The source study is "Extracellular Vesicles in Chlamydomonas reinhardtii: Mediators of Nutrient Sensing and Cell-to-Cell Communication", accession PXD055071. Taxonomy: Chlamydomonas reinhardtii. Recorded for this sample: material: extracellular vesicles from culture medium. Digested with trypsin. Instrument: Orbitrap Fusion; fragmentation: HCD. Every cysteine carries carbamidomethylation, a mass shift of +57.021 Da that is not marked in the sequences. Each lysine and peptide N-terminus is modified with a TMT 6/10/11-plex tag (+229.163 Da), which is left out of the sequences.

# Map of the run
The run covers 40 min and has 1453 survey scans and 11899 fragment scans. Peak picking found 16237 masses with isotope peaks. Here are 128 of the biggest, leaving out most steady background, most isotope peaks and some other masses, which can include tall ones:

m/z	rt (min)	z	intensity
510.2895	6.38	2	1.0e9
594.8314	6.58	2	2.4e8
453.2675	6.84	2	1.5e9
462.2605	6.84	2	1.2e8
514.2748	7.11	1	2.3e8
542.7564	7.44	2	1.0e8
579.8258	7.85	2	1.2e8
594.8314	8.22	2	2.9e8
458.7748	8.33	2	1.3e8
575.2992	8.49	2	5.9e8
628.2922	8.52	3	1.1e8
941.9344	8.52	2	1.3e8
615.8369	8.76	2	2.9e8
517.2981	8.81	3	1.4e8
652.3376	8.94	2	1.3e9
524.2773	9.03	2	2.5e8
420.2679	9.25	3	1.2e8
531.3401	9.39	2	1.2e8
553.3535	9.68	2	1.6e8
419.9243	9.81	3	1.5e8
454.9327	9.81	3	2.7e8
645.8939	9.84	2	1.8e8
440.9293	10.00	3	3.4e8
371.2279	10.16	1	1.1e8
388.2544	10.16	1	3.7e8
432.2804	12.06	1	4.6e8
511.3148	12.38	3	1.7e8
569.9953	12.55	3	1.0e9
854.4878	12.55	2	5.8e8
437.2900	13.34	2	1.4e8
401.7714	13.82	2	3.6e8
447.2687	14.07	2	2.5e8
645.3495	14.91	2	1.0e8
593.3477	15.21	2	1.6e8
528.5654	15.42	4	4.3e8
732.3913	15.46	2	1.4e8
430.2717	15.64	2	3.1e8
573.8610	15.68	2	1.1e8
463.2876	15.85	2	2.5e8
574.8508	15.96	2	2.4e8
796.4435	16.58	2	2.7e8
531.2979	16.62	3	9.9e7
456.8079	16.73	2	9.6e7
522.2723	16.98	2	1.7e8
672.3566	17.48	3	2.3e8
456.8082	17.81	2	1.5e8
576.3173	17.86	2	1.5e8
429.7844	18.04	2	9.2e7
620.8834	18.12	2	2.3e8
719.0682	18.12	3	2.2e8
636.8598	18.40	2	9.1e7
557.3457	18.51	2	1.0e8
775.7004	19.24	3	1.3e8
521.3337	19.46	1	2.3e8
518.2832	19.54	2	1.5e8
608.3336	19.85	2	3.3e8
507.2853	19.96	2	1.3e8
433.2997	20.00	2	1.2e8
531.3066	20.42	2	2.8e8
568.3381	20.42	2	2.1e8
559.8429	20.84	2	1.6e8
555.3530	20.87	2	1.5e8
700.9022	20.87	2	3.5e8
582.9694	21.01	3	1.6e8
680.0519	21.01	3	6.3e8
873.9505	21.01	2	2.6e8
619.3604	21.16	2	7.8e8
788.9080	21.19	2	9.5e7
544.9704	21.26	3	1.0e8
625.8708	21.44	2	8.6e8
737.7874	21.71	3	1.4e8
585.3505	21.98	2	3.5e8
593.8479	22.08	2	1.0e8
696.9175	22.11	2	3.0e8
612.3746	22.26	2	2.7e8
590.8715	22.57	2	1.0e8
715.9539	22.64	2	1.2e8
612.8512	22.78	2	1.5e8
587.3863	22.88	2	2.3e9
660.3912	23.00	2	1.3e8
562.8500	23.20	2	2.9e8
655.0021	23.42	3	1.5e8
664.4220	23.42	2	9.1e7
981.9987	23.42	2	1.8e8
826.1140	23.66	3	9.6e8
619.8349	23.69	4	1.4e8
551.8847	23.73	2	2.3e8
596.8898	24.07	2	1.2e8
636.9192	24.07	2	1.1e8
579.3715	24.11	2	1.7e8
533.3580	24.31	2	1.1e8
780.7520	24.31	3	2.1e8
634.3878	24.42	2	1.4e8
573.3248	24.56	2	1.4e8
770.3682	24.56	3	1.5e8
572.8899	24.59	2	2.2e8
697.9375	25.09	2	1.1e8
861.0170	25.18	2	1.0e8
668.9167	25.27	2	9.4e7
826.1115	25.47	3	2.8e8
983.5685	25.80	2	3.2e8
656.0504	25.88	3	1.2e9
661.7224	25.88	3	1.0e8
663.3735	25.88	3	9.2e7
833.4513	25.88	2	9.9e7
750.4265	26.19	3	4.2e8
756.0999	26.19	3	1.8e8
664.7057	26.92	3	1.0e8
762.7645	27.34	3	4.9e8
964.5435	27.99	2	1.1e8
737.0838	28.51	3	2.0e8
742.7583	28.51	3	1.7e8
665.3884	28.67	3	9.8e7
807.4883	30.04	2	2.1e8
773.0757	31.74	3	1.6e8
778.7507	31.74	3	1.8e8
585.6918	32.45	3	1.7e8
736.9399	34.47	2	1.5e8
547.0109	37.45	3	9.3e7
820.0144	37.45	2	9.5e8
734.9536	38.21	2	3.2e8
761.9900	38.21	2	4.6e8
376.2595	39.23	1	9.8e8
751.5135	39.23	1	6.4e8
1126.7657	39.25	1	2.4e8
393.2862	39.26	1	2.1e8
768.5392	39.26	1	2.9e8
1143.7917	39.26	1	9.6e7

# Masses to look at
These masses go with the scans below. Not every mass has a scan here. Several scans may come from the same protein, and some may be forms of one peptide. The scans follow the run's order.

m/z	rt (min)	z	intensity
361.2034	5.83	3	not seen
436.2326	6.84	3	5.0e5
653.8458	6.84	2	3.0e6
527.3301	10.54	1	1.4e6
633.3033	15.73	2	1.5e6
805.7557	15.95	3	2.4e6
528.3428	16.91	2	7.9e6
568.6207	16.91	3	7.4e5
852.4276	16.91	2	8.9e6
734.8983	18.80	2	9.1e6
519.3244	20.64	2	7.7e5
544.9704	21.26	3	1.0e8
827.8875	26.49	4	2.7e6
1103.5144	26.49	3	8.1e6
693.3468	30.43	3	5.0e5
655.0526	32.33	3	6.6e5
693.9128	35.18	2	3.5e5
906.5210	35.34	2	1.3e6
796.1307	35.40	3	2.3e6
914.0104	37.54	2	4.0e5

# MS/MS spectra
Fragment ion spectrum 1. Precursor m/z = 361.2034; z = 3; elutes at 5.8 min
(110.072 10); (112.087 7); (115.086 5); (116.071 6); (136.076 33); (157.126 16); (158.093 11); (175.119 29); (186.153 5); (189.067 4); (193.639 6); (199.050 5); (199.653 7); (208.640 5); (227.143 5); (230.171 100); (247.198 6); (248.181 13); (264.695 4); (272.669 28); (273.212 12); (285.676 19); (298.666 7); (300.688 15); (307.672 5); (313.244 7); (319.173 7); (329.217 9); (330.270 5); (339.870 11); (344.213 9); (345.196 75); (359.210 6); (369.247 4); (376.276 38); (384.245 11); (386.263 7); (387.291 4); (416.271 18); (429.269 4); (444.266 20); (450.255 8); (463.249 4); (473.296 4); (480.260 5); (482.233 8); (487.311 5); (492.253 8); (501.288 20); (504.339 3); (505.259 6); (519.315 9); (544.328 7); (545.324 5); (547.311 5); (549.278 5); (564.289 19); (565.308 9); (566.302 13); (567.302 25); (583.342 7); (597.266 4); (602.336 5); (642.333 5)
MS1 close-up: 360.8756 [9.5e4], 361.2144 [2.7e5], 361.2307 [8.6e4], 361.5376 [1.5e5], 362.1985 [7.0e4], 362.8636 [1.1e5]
Proposed peptide: RVDYSGR 98%
Protein: DNA-directed RNA polymerase subunit (rpoC1, A0A218N8D6)
Identified fragments: [(112.087, "R-17 immonium"), (136.076, "Y immonium"), (158.093, "y1-17"), (175.119, "y1"), (193.639, "b1^2"), (230.171, "cleaved tag"), (300.688, "b3^2"), (319.173, "y3"), (482.233, "y4"), (583.342, "b3-17"), (597.266, "y5")]

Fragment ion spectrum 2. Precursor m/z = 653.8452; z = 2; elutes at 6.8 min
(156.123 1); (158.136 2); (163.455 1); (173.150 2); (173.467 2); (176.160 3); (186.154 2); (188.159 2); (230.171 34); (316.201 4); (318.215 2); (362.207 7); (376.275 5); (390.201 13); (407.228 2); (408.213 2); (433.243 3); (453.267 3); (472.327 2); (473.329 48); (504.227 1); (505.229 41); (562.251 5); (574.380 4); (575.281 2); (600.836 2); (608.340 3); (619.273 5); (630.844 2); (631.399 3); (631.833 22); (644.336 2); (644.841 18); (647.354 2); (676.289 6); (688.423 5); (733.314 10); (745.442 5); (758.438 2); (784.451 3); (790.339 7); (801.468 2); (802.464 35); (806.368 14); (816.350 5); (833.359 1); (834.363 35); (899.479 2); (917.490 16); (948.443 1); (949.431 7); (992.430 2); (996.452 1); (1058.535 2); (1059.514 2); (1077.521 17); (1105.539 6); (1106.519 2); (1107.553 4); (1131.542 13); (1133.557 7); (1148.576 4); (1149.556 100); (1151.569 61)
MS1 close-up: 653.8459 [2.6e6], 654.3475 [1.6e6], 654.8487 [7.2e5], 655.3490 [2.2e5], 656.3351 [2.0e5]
Proposed peptide: CDGGGGTPK 99%
Protein: Kazal-like domain-containing protein (CHLRE_14g632450v5, A0A2K3CYT0)
Identified fragments: [(230.171, "cleaved tag"), (316.201, "y4^2"), (362.207, "a1"), (376.275, "y1"), (390.201, "b1"), (473.329, "y2"), (505.229, "b2"), (562.251, "b3"), (574.380, "y3"), (619.273, "b4"), (631.399, "y4"), (644.841, "p-18^2"), (676.289, "b5"), (688.423, "y5"), (733.314, "b6"), (745.442, "y6"), (784.451, "y7-18"), (802.464, "y7"), (806.368, "a7"), (816.350, "b7-18"), (834.363, "b7"), (899.479, "y8-18"), (917.490, "y8")]

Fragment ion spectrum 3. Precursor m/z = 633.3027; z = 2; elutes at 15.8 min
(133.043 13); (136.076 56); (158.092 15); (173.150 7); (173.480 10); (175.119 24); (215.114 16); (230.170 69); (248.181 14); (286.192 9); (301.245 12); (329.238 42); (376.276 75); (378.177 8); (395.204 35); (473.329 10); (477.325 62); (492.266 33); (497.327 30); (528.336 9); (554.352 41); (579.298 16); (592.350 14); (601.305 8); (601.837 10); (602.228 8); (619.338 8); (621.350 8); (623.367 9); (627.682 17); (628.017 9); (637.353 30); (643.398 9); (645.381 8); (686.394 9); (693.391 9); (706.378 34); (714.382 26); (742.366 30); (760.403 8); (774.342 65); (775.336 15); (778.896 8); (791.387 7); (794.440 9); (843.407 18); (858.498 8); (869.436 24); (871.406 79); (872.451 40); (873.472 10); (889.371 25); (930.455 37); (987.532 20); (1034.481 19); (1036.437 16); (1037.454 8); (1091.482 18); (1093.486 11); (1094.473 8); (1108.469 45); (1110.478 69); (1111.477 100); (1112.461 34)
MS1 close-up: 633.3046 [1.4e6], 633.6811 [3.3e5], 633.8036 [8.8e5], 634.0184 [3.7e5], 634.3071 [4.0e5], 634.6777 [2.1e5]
Proposed peptide: FDSYEYGR 99%
Protein: plant cystathionine gamma-synthase (CHLRE_03g144627v5, A8J355)
Identified fragments: [(136.076, "Y immonium"), (158.092, "y1-17"), (175.119, "y1"), (215.114, "y2-17"), (230.170, "cleaved tag"), (378.177, "y3-17"), (395.204, "y3"), (492.266, "b2"), (579.298, "b3"), (742.366, "b4"), (774.342, "y6"), (843.407, "a5"), (871.406, "b5"), (889.371, "y7"), (1034.481, "b6"), (1091.482, "b7")]

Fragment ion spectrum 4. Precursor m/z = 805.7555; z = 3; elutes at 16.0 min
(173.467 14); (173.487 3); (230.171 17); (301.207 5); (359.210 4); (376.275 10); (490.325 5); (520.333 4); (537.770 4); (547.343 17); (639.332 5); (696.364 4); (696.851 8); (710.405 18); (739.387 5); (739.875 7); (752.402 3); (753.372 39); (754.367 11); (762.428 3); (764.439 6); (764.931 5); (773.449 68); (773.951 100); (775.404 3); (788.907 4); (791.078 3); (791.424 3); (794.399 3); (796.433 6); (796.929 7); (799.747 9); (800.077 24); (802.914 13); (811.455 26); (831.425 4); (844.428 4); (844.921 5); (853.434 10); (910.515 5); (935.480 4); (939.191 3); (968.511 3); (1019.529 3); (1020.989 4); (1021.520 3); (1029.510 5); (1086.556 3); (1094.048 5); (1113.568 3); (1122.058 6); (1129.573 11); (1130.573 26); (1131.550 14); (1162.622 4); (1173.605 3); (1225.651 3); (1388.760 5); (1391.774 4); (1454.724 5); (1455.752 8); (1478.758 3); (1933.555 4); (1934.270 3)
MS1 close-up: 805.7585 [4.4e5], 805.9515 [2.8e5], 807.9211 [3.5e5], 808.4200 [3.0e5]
Proposed peptide: EYRPVCGVSNNVTYGNK 99%
Protein: Kazal-like domain-containing protein (CHLRE_14g632450v5, A0A2K3CYT0)
Identified fragments: [(230.171, "cleaved tag"), (359.210, "b1"), (376.275, "y1"), (490.325, "y2"), (537.770, "b7-17^2"), (547.343, "y3"), (639.332, "b9^2"), (696.364, "b10^2"), (710.405, "y4"), (753.372, "b11^2"), (794.399, "b12-17^2"), (799.747, "p-18^3"), (800.077, "p-17^3"), (802.914, "b12^2"), (811.455, "y5"), (844.428, "b13-18^2"), (844.921, "b13-17^2"), (853.434, "b13^2"), (910.515, "y6"), (1173.605, "b8-17"), (1225.651, "y9")]

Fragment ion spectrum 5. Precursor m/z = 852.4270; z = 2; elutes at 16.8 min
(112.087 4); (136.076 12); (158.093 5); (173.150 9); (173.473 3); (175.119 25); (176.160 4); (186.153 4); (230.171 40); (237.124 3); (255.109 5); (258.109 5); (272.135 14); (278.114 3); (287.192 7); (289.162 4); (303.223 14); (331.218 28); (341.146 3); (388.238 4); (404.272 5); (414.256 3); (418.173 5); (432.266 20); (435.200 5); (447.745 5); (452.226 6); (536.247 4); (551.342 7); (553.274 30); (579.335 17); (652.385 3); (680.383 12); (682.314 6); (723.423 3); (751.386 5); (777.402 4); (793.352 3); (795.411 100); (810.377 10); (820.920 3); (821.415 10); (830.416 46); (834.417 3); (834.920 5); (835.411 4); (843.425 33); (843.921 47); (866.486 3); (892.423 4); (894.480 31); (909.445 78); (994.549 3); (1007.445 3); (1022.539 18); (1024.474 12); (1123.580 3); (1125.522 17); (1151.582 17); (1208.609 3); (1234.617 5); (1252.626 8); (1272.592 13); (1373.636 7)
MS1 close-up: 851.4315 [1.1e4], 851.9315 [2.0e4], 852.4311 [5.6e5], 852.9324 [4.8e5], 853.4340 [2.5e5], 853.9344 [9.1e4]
Proposed peptide: TTFTDVQETYNR 99%
Protein: Intraflagellar transport protein 57 (IFT57, Q2XQY7)
Identified fragments: [(112.087, "R-17 immonium"), (136.076, "Y immonium"), (158.093, "y1-17"), (175.119, "y1"), (230.171, "cleaved tag"), (258.109, "QE internal"), (272.135, "y2-17"), (278.114, "YN internal"), (289.162, "y2"), (303.223, "a1"), (331.218, "b1"), (404.272, "a2"), (414.256, "b2-18"), (432.266, "b2"), (435.200, "y3-17"), (452.226, "y3"), (536.247, "y4-17"), (551.342, "a3"), (553.274, "y4"), (579.335, "b3"), (652.385, "a4"), (680.383, "b4"), (682.314, "y5"), (777.402, "b5-18"), (793.352, "y6-17"), (795.411, "b5"), (810.377, "y6"), (843.425, "p-18^2"), (843.921, "p-17^2"), (866.486, "a6"), (892.423, "y7-17"), (894.480, "b6"), (909.445, "y7"), (994.549, "a7"), (1007.445, "y8-17"), (1022.539, "b7"), (1024.474, "y8"), (1123.580, "a8"), (1125.522, "y9"), (1151.582, "b8"), (1234.617, "b9-18"), (1252.626, "b9"), (1272.592, "y10"), (1373.636, "y11")]

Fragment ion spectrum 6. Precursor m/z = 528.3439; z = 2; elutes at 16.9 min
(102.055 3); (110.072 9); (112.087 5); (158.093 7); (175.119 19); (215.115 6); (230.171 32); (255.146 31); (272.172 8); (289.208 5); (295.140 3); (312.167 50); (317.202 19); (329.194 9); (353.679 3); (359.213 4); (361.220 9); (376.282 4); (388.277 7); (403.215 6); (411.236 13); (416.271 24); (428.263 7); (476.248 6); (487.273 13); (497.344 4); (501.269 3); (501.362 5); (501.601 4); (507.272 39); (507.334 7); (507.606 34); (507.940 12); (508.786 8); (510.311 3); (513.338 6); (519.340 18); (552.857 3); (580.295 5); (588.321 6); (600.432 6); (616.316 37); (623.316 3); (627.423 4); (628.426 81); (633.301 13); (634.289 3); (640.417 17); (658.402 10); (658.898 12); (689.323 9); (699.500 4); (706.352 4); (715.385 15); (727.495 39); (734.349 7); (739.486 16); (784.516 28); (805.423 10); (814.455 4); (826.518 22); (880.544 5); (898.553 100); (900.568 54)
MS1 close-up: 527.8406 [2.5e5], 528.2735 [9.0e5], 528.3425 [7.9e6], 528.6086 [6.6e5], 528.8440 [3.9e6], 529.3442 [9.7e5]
Proposed peptide: SVIVVGPR 99%
Protein: DNA-directed RNA polymerase subunit (rpoC1, A0A218N8D6)
Identified fragments: [(112.087, "R-17 immonium"), (158.093, "y1-17"), (175.119, "y1"), (230.171, "cleaved tag"), (255.146, "y2-17"), (272.172, "y2"), (289.208, "a1"), (312.167, "y3-17"), (317.202, "b1"), (329.194, "y3"), (388.277, "a2"), (411.236, "y4-17"), (416.271, "b2"), (428.263, "y4"), (501.362, "a3"), (519.340, "p-18^2"), (600.432, "a4"), (628.426, "b4"), (640.417, "y6"), (699.500, "a5"), (727.495, "b5"), (739.486, "y7"), (784.516, "b6")]

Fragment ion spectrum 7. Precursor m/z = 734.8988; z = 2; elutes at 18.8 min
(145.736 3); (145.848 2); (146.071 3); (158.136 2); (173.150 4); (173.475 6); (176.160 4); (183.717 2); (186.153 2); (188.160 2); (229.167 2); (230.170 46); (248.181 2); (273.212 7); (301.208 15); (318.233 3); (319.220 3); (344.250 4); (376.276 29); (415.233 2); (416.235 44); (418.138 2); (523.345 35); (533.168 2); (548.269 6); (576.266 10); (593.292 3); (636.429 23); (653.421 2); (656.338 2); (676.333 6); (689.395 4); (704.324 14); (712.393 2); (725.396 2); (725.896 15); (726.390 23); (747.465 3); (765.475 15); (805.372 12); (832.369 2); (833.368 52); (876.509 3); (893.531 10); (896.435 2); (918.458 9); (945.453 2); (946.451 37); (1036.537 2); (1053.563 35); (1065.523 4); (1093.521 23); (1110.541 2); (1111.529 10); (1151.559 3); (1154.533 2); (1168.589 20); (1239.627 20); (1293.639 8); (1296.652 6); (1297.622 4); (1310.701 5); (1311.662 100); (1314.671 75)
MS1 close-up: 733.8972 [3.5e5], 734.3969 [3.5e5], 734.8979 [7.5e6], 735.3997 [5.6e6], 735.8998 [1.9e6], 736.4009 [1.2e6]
Proposed peptide: ADCQEIFK 99%
Protein: RNA helicase (CHLRE_17g719000v5, A8JIJ1)
Identified fragments: [(230.170, "cleaved tag"), (273.212, "a1"), (301.208, "b1"), (376.276, "y1"), (416.235, "b2"), (418.138, "CQE internal"), (523.345, "y2"), (533.168, "DCQE internal"), (548.269, "a3"), (576.266, "b3"), (636.429, "y3"), (676.333, "a4"), (704.324, "b4"), (725.896, "p-18^2"), (726.390, "p-17^2"), (747.465, "y4-18"), (765.475, "y4"), (805.372, "a5"), (833.368, "b5"), (876.509, "y5-17"), (893.531, "y5"), (918.458, "a6"), (946.451, "b6"), (1036.537, "y6-17"), (1053.563, "y6"), (1065.523, "a7"), (1093.521, "b7"), (1151.559, "y7-17"), (1168.589, "y7")]

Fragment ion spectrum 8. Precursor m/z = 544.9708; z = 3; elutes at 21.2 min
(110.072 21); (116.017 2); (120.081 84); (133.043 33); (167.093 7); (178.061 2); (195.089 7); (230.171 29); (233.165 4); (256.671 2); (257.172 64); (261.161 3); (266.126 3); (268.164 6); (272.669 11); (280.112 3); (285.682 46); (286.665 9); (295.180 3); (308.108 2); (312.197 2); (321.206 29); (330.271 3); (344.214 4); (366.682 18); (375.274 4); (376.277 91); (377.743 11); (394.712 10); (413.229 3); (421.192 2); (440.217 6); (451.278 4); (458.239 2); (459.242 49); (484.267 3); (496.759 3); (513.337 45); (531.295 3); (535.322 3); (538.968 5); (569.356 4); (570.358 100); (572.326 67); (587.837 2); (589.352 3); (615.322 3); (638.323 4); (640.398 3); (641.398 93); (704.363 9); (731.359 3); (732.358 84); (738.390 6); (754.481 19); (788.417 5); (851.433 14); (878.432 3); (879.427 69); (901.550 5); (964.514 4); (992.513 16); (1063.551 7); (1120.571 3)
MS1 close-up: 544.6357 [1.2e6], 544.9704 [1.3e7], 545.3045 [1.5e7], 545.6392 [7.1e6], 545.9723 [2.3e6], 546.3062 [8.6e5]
Proposed peptide: NDICFLAGHK 99%
Protein: Kazal-like domain-containing protein (CHLRE_14g632450v5, A0A2K3CYT0)
Identified fragments: [(110.072, "H immonium"), (120.081, "F immonium"), (133.043, "C(cam) immonium"), (167.093, "GH-28 internal"), (195.089, "GH internal"), (230.171, "cleaved tag"), (233.165, "FL-28 internal"), (257.172, "y2^2"), (261.161, "FL internal"), (266.126, "AGH internal"), (280.112, "CF-28 internal"), (285.682, "y3^2"), (308.108, "CF internal"), (344.214, "b1"), (376.277, "y1"), (377.743, "y5^2"), (421.192, "ICF internal"), (451.278, "y6^2"), (459.242, "b2"), (513.337, "y2"), (531.295, "y7^2"), (538.968, "p-18^3"), (570.358, "y3"), (572.326, "b3"), (587.837, "y8^2"), (641.398, "y4"), (704.363, "a4"), (732.358, "b4"), (754.481, "y5"), (851.433, "a5"), (879.427, "b5"), (901.550, "y6"), (964.514, "a6"), (992.513, "b6"), (1063.551, "b7"), (1120.571, "b8")]

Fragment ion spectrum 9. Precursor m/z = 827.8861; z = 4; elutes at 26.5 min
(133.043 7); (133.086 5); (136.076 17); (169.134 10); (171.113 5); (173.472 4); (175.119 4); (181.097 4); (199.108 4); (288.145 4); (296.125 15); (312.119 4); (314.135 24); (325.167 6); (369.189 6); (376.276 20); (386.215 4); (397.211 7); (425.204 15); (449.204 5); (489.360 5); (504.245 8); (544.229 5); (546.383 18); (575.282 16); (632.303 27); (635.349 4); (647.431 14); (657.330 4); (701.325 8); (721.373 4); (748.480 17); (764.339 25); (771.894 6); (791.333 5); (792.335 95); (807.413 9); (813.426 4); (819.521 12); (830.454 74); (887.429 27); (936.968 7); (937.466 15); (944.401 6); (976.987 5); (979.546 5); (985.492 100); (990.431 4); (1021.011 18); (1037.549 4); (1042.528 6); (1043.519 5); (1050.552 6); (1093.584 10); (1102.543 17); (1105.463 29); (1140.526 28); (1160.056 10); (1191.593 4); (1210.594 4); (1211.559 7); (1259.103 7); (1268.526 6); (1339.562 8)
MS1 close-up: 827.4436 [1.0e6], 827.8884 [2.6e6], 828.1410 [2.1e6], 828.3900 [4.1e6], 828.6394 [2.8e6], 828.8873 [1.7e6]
Proposed peptide: NCAGCPTDYAPVCATGWRPDPVTFPNR 99%
Protein: Kazal-like domain-containing protein (CHLRE_14g632450v5, A0A2K3CYT0)
Identified fragments: [(133.043, "C(cam) immonium"), (136.076, "Y immonium"), (171.113, "PT-28 internal"), (175.119, "y1"), (181.097, "PT-18 internal"), (199.108, "PT internal"), (296.125, "PTD-18 internal"), (314.135, "PTD internal"), (369.189, "y3-17"), (386.215, "y3"), (504.245, "b2"), (575.282, "b3"), (632.303, "b4"), (657.330, "y17^3"), (721.373, "y12^2"), (764.339, "a5"), (771.894, "y13^2"), (792.335, "b5"), (807.413, "y14^2"), (813.426, "y7-17"), (830.454, "y7"), (887.429, "y15^2"), (936.968, "y16^2"), (937.466, "y16^2+i"), (985.492, "y17^2"), (990.431, "b7"), (1021.011, "y18^2"), (1042.528, "y9"), (1102.543, "y19^2"), (1105.463, "b8"), (1160.056, "y20^2"), (1259.103, "y22^2"), (1268.526, "b9"), (1339.562, "b10")]

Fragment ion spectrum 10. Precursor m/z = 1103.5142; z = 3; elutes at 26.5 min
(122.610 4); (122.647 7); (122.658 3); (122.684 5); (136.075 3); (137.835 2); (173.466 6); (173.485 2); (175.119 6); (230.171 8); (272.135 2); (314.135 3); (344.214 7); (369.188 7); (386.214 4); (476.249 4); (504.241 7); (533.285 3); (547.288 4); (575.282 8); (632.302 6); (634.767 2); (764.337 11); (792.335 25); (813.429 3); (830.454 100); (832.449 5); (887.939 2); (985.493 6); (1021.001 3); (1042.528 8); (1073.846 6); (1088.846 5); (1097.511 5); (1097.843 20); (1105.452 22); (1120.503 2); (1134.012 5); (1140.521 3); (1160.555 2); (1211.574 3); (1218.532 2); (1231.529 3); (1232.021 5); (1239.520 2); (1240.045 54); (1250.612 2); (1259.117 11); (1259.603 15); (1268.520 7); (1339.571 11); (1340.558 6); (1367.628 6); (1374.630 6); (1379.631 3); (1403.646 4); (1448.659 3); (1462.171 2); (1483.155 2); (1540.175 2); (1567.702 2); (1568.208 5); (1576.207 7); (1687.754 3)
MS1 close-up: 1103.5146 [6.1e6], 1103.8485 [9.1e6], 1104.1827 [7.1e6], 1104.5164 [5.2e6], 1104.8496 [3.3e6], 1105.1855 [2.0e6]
The same neutral mass as scan 9, at another charge and at about the same time. Shared peaks include scan 9's b10, y1, y3, y7, y9, y17^2, y18^2 and y22^2.
Proposed peptide: NCAGCPTDYAPVCATGWRPDPVTFPNR 99%
Protein: Kazal-like domain-containing protein (CHLRE_14g632450v5, A0A2K3CYT0)
Identified fragments: [(136.075, "Y immonium"), (175.119, "y1"), (230.171, "cleaved tag"), (272.135, "y2-17"), (314.135, "PTD internal"), (344.214, "b1"), (369.188, "y3-17"), (386.214, "y3"), (476.249, "a2"), (504.241, "b2"), (533.285, "y4"), (547.288, "a3"), (575.282, "b3"), (632.302, "b4"), (764.337, "a5"), (792.335, "b5"), (813.429, "y7-17"), (830.454, "y7"), (985.493, "y17^2"), (1021.001, "y18^2"), (1042.528, "y9"), (1097.511, "p-18^3"), (1097.843, "p-17^3"), (1105.452, "b8"), (1134.012, "b18^2"), (1231.529, "b20-17^2"), (1232.021, "b20-17^2+i"), (1240.045, "b20^2"), (1250.612, "y22-17^2"), (1259.117, "y22^2"), (1268.520, "b9"), (1339.571, "b10"), (1367.628, "y24^2"), (1379.631, "b23-18^2"), (1462.171, "b24^2"), (1483.155, "y26^2"), (1567.702, "b26^2"), (1568.208, "b26^2+i")]

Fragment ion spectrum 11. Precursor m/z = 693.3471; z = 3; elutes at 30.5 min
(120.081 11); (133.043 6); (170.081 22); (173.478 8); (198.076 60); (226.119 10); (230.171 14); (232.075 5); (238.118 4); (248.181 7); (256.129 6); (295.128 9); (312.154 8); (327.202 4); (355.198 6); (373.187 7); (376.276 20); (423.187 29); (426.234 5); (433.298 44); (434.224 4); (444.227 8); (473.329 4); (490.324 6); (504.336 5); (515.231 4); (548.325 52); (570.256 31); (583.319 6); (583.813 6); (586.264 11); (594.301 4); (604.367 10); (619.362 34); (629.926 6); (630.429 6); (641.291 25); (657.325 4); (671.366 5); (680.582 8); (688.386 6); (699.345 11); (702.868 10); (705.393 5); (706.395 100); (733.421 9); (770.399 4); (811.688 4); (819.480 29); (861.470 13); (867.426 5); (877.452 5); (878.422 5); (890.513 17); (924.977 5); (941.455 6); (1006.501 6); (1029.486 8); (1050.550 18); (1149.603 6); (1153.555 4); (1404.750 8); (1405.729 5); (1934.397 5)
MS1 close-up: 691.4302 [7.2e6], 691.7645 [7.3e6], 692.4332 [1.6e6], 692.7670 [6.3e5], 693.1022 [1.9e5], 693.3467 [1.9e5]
Proposed peptide: FLNEQFESLM[+15.9949]QQYR 90%
Protein: Intraflagellar transport protein 57 (IFT57, Q2XQY7)
Identified fragments: [(120.081, "F immonium"), (230.171, "cleaved tag"), (490.324, "b2"), (594.301, "y4"), (604.367, "b3"), (861.470, "b5"), (877.452, "y7-64"), (941.455, "y7"), (1006.501, "y8-64")]

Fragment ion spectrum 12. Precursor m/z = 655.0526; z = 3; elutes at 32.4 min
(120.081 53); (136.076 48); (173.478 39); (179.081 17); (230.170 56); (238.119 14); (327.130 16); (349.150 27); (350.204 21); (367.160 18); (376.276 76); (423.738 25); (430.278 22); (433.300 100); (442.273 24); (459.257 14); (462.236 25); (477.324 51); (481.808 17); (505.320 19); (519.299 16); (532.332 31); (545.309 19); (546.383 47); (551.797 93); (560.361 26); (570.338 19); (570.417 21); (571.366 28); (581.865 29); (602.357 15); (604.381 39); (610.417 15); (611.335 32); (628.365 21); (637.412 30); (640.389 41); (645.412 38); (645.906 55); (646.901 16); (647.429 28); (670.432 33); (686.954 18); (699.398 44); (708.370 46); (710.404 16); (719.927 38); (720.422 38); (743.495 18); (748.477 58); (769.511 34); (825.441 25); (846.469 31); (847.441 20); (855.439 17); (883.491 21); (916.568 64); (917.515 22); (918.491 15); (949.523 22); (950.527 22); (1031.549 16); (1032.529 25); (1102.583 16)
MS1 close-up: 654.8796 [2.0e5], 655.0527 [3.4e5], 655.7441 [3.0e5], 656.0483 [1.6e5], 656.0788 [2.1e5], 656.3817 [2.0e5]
Proposed peptide: AQAQAFANALTTIGK 99%
Protein: Large ribosomal subunit protein bL9c (CHLRE_12g556050v5, A0A2K3D5T7)
Identified fragments: [(120.081, "F immonium"), (230.170, "cleaved tag"), (376.276, "y1"), (433.300, "y2"), (546.383, "y3"), (611.335, "b4-17"), (628.365, "b4"), (647.429, "y4"), (699.398, "b5"), (748.477, "y5"), (846.469, "b6"), (917.515, "b7"), (1031.549, "b8"), (1102.583, "b9")]

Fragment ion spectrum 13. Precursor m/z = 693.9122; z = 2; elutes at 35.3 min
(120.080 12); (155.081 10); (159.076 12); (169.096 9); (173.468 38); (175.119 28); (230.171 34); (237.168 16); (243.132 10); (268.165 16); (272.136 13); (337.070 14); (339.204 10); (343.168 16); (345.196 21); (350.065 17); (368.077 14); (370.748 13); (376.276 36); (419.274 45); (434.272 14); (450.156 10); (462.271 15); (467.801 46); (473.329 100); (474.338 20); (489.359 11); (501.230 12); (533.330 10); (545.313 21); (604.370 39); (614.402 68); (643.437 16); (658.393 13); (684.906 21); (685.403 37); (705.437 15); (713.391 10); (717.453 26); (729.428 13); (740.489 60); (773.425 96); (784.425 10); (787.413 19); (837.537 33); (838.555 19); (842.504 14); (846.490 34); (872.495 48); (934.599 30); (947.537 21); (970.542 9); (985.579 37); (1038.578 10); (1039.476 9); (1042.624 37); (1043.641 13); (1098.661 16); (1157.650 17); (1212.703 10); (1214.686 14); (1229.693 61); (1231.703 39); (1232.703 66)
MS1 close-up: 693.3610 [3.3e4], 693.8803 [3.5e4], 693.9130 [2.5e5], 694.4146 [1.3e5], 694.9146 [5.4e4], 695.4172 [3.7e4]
Proposed peptide: DSLLDVILNR 99%
Protein: Inner-arm dynein f/I1 light chain (MOT7, A0A2K3E783)
Identified fragments: [(175.119, "y1"), (230.171, "cleaved tag"), (272.136, "y2-17"), (345.196, "b1"), (545.313, "b3"), (614.402, "y5"), (658.393, "b4"), (684.906, "p-18^2"), (685.403, "p-17^2"), (729.428, "y6"), (773.425, "b5"), (842.504, "y7"), (872.495, "b6"), (985.579, "b7"), (1042.624, "y9"), (1098.661, "b8"), (1212.703, "b9")]

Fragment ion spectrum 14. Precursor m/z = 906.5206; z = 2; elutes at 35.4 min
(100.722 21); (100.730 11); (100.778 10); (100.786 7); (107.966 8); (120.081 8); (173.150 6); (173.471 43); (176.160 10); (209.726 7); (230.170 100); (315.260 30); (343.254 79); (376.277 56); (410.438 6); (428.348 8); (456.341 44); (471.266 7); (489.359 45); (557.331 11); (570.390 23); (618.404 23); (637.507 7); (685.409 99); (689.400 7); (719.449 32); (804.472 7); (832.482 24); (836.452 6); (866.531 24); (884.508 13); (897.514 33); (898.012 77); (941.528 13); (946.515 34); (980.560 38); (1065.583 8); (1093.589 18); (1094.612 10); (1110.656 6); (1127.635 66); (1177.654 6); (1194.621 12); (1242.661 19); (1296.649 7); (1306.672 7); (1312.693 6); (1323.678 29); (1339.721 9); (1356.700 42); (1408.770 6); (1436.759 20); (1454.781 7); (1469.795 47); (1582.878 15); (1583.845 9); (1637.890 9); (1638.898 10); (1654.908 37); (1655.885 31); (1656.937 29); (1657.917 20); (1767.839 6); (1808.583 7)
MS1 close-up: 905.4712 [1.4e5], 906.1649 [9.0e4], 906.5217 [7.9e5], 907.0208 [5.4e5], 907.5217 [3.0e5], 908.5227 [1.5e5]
Proposed peptide: LLNDFNFTELK 99%
Protein: DNA-directed RNA polymerase subunit (rpoC1, A0A218N8D6)
Identified fragments: [(120.081, "F immonium"), (230.170, "cleaved tag"), (315.260, "a1"), (343.254, "b1"), (376.277, "y1"), (428.348, "a2"), (456.341, "b2"), (489.359, "y2"), (570.390, "b3"), (618.404, "y3"), (685.409, "b4"), (719.449, "y4"), (832.482, "b5"), (866.531, "y5"), (897.514, "p-18^2"), (898.012, "p-17^2"), (946.515, "b6"), (980.560, "y6"), (1093.589, "b7"), (1127.635, "y7"), (1194.621, "b8"), (1242.661, "y8"), (1306.672, "b9-17"), (1323.678, "b9"), (1356.700, "y9"), (1408.770, "a10"), (1436.759, "b10"), (1469.795, "y10")]

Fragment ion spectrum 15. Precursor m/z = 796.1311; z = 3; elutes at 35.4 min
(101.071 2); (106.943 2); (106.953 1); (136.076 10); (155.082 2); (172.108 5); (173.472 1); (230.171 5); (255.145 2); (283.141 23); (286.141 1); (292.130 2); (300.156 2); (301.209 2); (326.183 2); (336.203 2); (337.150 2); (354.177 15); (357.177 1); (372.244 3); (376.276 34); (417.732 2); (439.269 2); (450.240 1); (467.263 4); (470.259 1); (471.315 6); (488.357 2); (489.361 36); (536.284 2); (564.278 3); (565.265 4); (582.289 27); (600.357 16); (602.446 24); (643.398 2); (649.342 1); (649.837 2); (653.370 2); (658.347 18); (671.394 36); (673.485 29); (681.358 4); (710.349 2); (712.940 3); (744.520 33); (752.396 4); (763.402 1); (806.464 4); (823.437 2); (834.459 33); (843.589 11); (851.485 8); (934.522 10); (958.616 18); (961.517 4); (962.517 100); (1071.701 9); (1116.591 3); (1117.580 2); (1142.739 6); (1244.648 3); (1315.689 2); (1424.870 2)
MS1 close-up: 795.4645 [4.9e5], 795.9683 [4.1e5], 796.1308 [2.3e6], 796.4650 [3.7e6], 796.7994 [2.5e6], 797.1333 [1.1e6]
Proposed peptide: AAVEAYQPGQALDVAALLK 99%
Protein: Large ribosomal subunit protein uL3c (CHLRE_48g761197v5, A8JE35)
Identified fragments: [(101.071, "Q immonium"), (136.076, "Y immonium"), (155.082, "PG internal"), (230.171, "cleaved tag"), (283.141, "QPG internal"), (286.141, "DVA internal"), (292.130, "YQ internal"), (300.156, "AVE internal"), (301.209, "b1"), (354.177, "PGQA internal"), (357.177, "DVAA internal"), (372.244, "b2"), (376.276, "y1"), (467.263, "PGQAL internal"), (471.315, "b3"), (489.361, "y2"), (582.289, "PGQALD internal"), (600.357, "b4"), (602.446, "y3"), (643.398, "a5"), (671.394, "b5"), (673.485, "y4"), (712.940, "y12^2"), (744.520, "y5"), (806.464, "a6"), (834.459, "b6"), (843.589, "y6"), (934.522, "a7"), (958.616, "y7"), (962.517, "b7"), (1071.701, "y8"), (1116.591, "b9"), (1142.739, "y9"), (1244.648, "b10"), (1315.689, "b11"), (1424.870, "y12")]

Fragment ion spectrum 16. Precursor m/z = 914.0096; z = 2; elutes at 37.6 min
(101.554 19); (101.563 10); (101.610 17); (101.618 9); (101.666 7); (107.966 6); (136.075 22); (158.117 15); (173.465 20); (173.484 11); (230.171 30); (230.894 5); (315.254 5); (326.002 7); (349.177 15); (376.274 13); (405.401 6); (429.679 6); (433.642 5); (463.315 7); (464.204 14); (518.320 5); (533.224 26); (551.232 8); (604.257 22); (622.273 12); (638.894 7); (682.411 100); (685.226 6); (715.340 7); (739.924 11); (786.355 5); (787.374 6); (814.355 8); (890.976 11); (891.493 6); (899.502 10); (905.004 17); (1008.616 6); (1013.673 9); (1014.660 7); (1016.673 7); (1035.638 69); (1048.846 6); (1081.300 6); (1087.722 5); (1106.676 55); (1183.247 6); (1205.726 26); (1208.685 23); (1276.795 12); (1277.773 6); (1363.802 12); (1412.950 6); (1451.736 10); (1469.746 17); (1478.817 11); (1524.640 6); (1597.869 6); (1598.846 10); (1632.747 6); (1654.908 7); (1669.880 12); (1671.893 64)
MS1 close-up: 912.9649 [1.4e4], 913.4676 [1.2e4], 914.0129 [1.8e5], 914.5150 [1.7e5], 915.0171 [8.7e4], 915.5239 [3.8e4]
Proposed peptide: no reliable match

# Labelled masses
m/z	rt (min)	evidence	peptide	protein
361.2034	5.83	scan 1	RVDYSGR	rpoC1
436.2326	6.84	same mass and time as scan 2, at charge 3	CDGGGGTPK	Kazal-like domain-containing protein (A0A2K3CYT0)
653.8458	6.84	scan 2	CDGGGGTPK	Kazal-like domain-containing protein (A0A2K3CYT0)
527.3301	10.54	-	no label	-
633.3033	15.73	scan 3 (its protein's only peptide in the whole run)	FDSYEYGR	plant cystathionine gamma-synthase (A8J355) (rests on one peptide)
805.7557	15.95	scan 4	EYRPVCGVSNNVTYGNK	Kazal-like domain-containing protein (A0A2K3CYT0)
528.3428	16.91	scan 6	SVIVVGPR	rpoC1
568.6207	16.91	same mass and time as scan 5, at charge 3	TTFTDVQETYNR	IFT57
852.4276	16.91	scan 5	TTFTDVQETYNR	IFT57
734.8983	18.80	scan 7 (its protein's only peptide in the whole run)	ADCQEIFK	RNA helicase (A8JIJ1) (rests on one peptide)
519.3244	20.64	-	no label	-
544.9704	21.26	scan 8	NDICFLAGHK	Kazal-like domain-containing protein (A0A2K3CYT0)
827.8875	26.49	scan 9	NCAGCPTDYAPVCATGWRPDPVTFPNR	Kazal-like domain-containing protein (A0A2K3CYT0)
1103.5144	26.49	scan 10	NCAGCPTDYAPVCATGWRPDPVTFPNR	Kazal-like domain-containing protein (A0A2K3CYT0)
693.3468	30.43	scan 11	FLNEQFESLM[+15.9949]QQYR	IFT57
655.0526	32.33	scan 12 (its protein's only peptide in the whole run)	AQAQAFANALTTIGK	Large ribosomal subunit protein bL9c (A0A2K3D5T7) (rests on one peptide)
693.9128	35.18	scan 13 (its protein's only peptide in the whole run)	DSLLDVILNR	MOT7 (rests on one peptide)
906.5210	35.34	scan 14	LLNDFNFTELK	rpoC1
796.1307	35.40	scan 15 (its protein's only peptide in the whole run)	AAVEAYQPGQALDVAALLK	Large ribosomal subunit protein uL3c (A8JE35) (rests on one peptide)
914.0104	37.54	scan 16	no label	-

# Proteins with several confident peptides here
- Scans 1, 6 and 14: 3 peptides of DNA-directed RNA polymerase subunit (rpoC1, A0A218N8D6). These scans cover residues 1291-1301 and 1537-1551 of its 1932 residues.
- Scans 2, 4, 8, 9 and 10: 4 peptides of Kazal-like domain-containing protein (CHLRE_14g632450v5, A0A2K3CYT0). These scans cover residues 767-783, 920-955 and 985-994 of its 1054 residues.
- Scans 5 and 11: 2 peptides of Intraflagellar transport protein 57 (IFT57, Q2XQY7). These scans cover residues 351-364 and 368-379 of its 469 residues.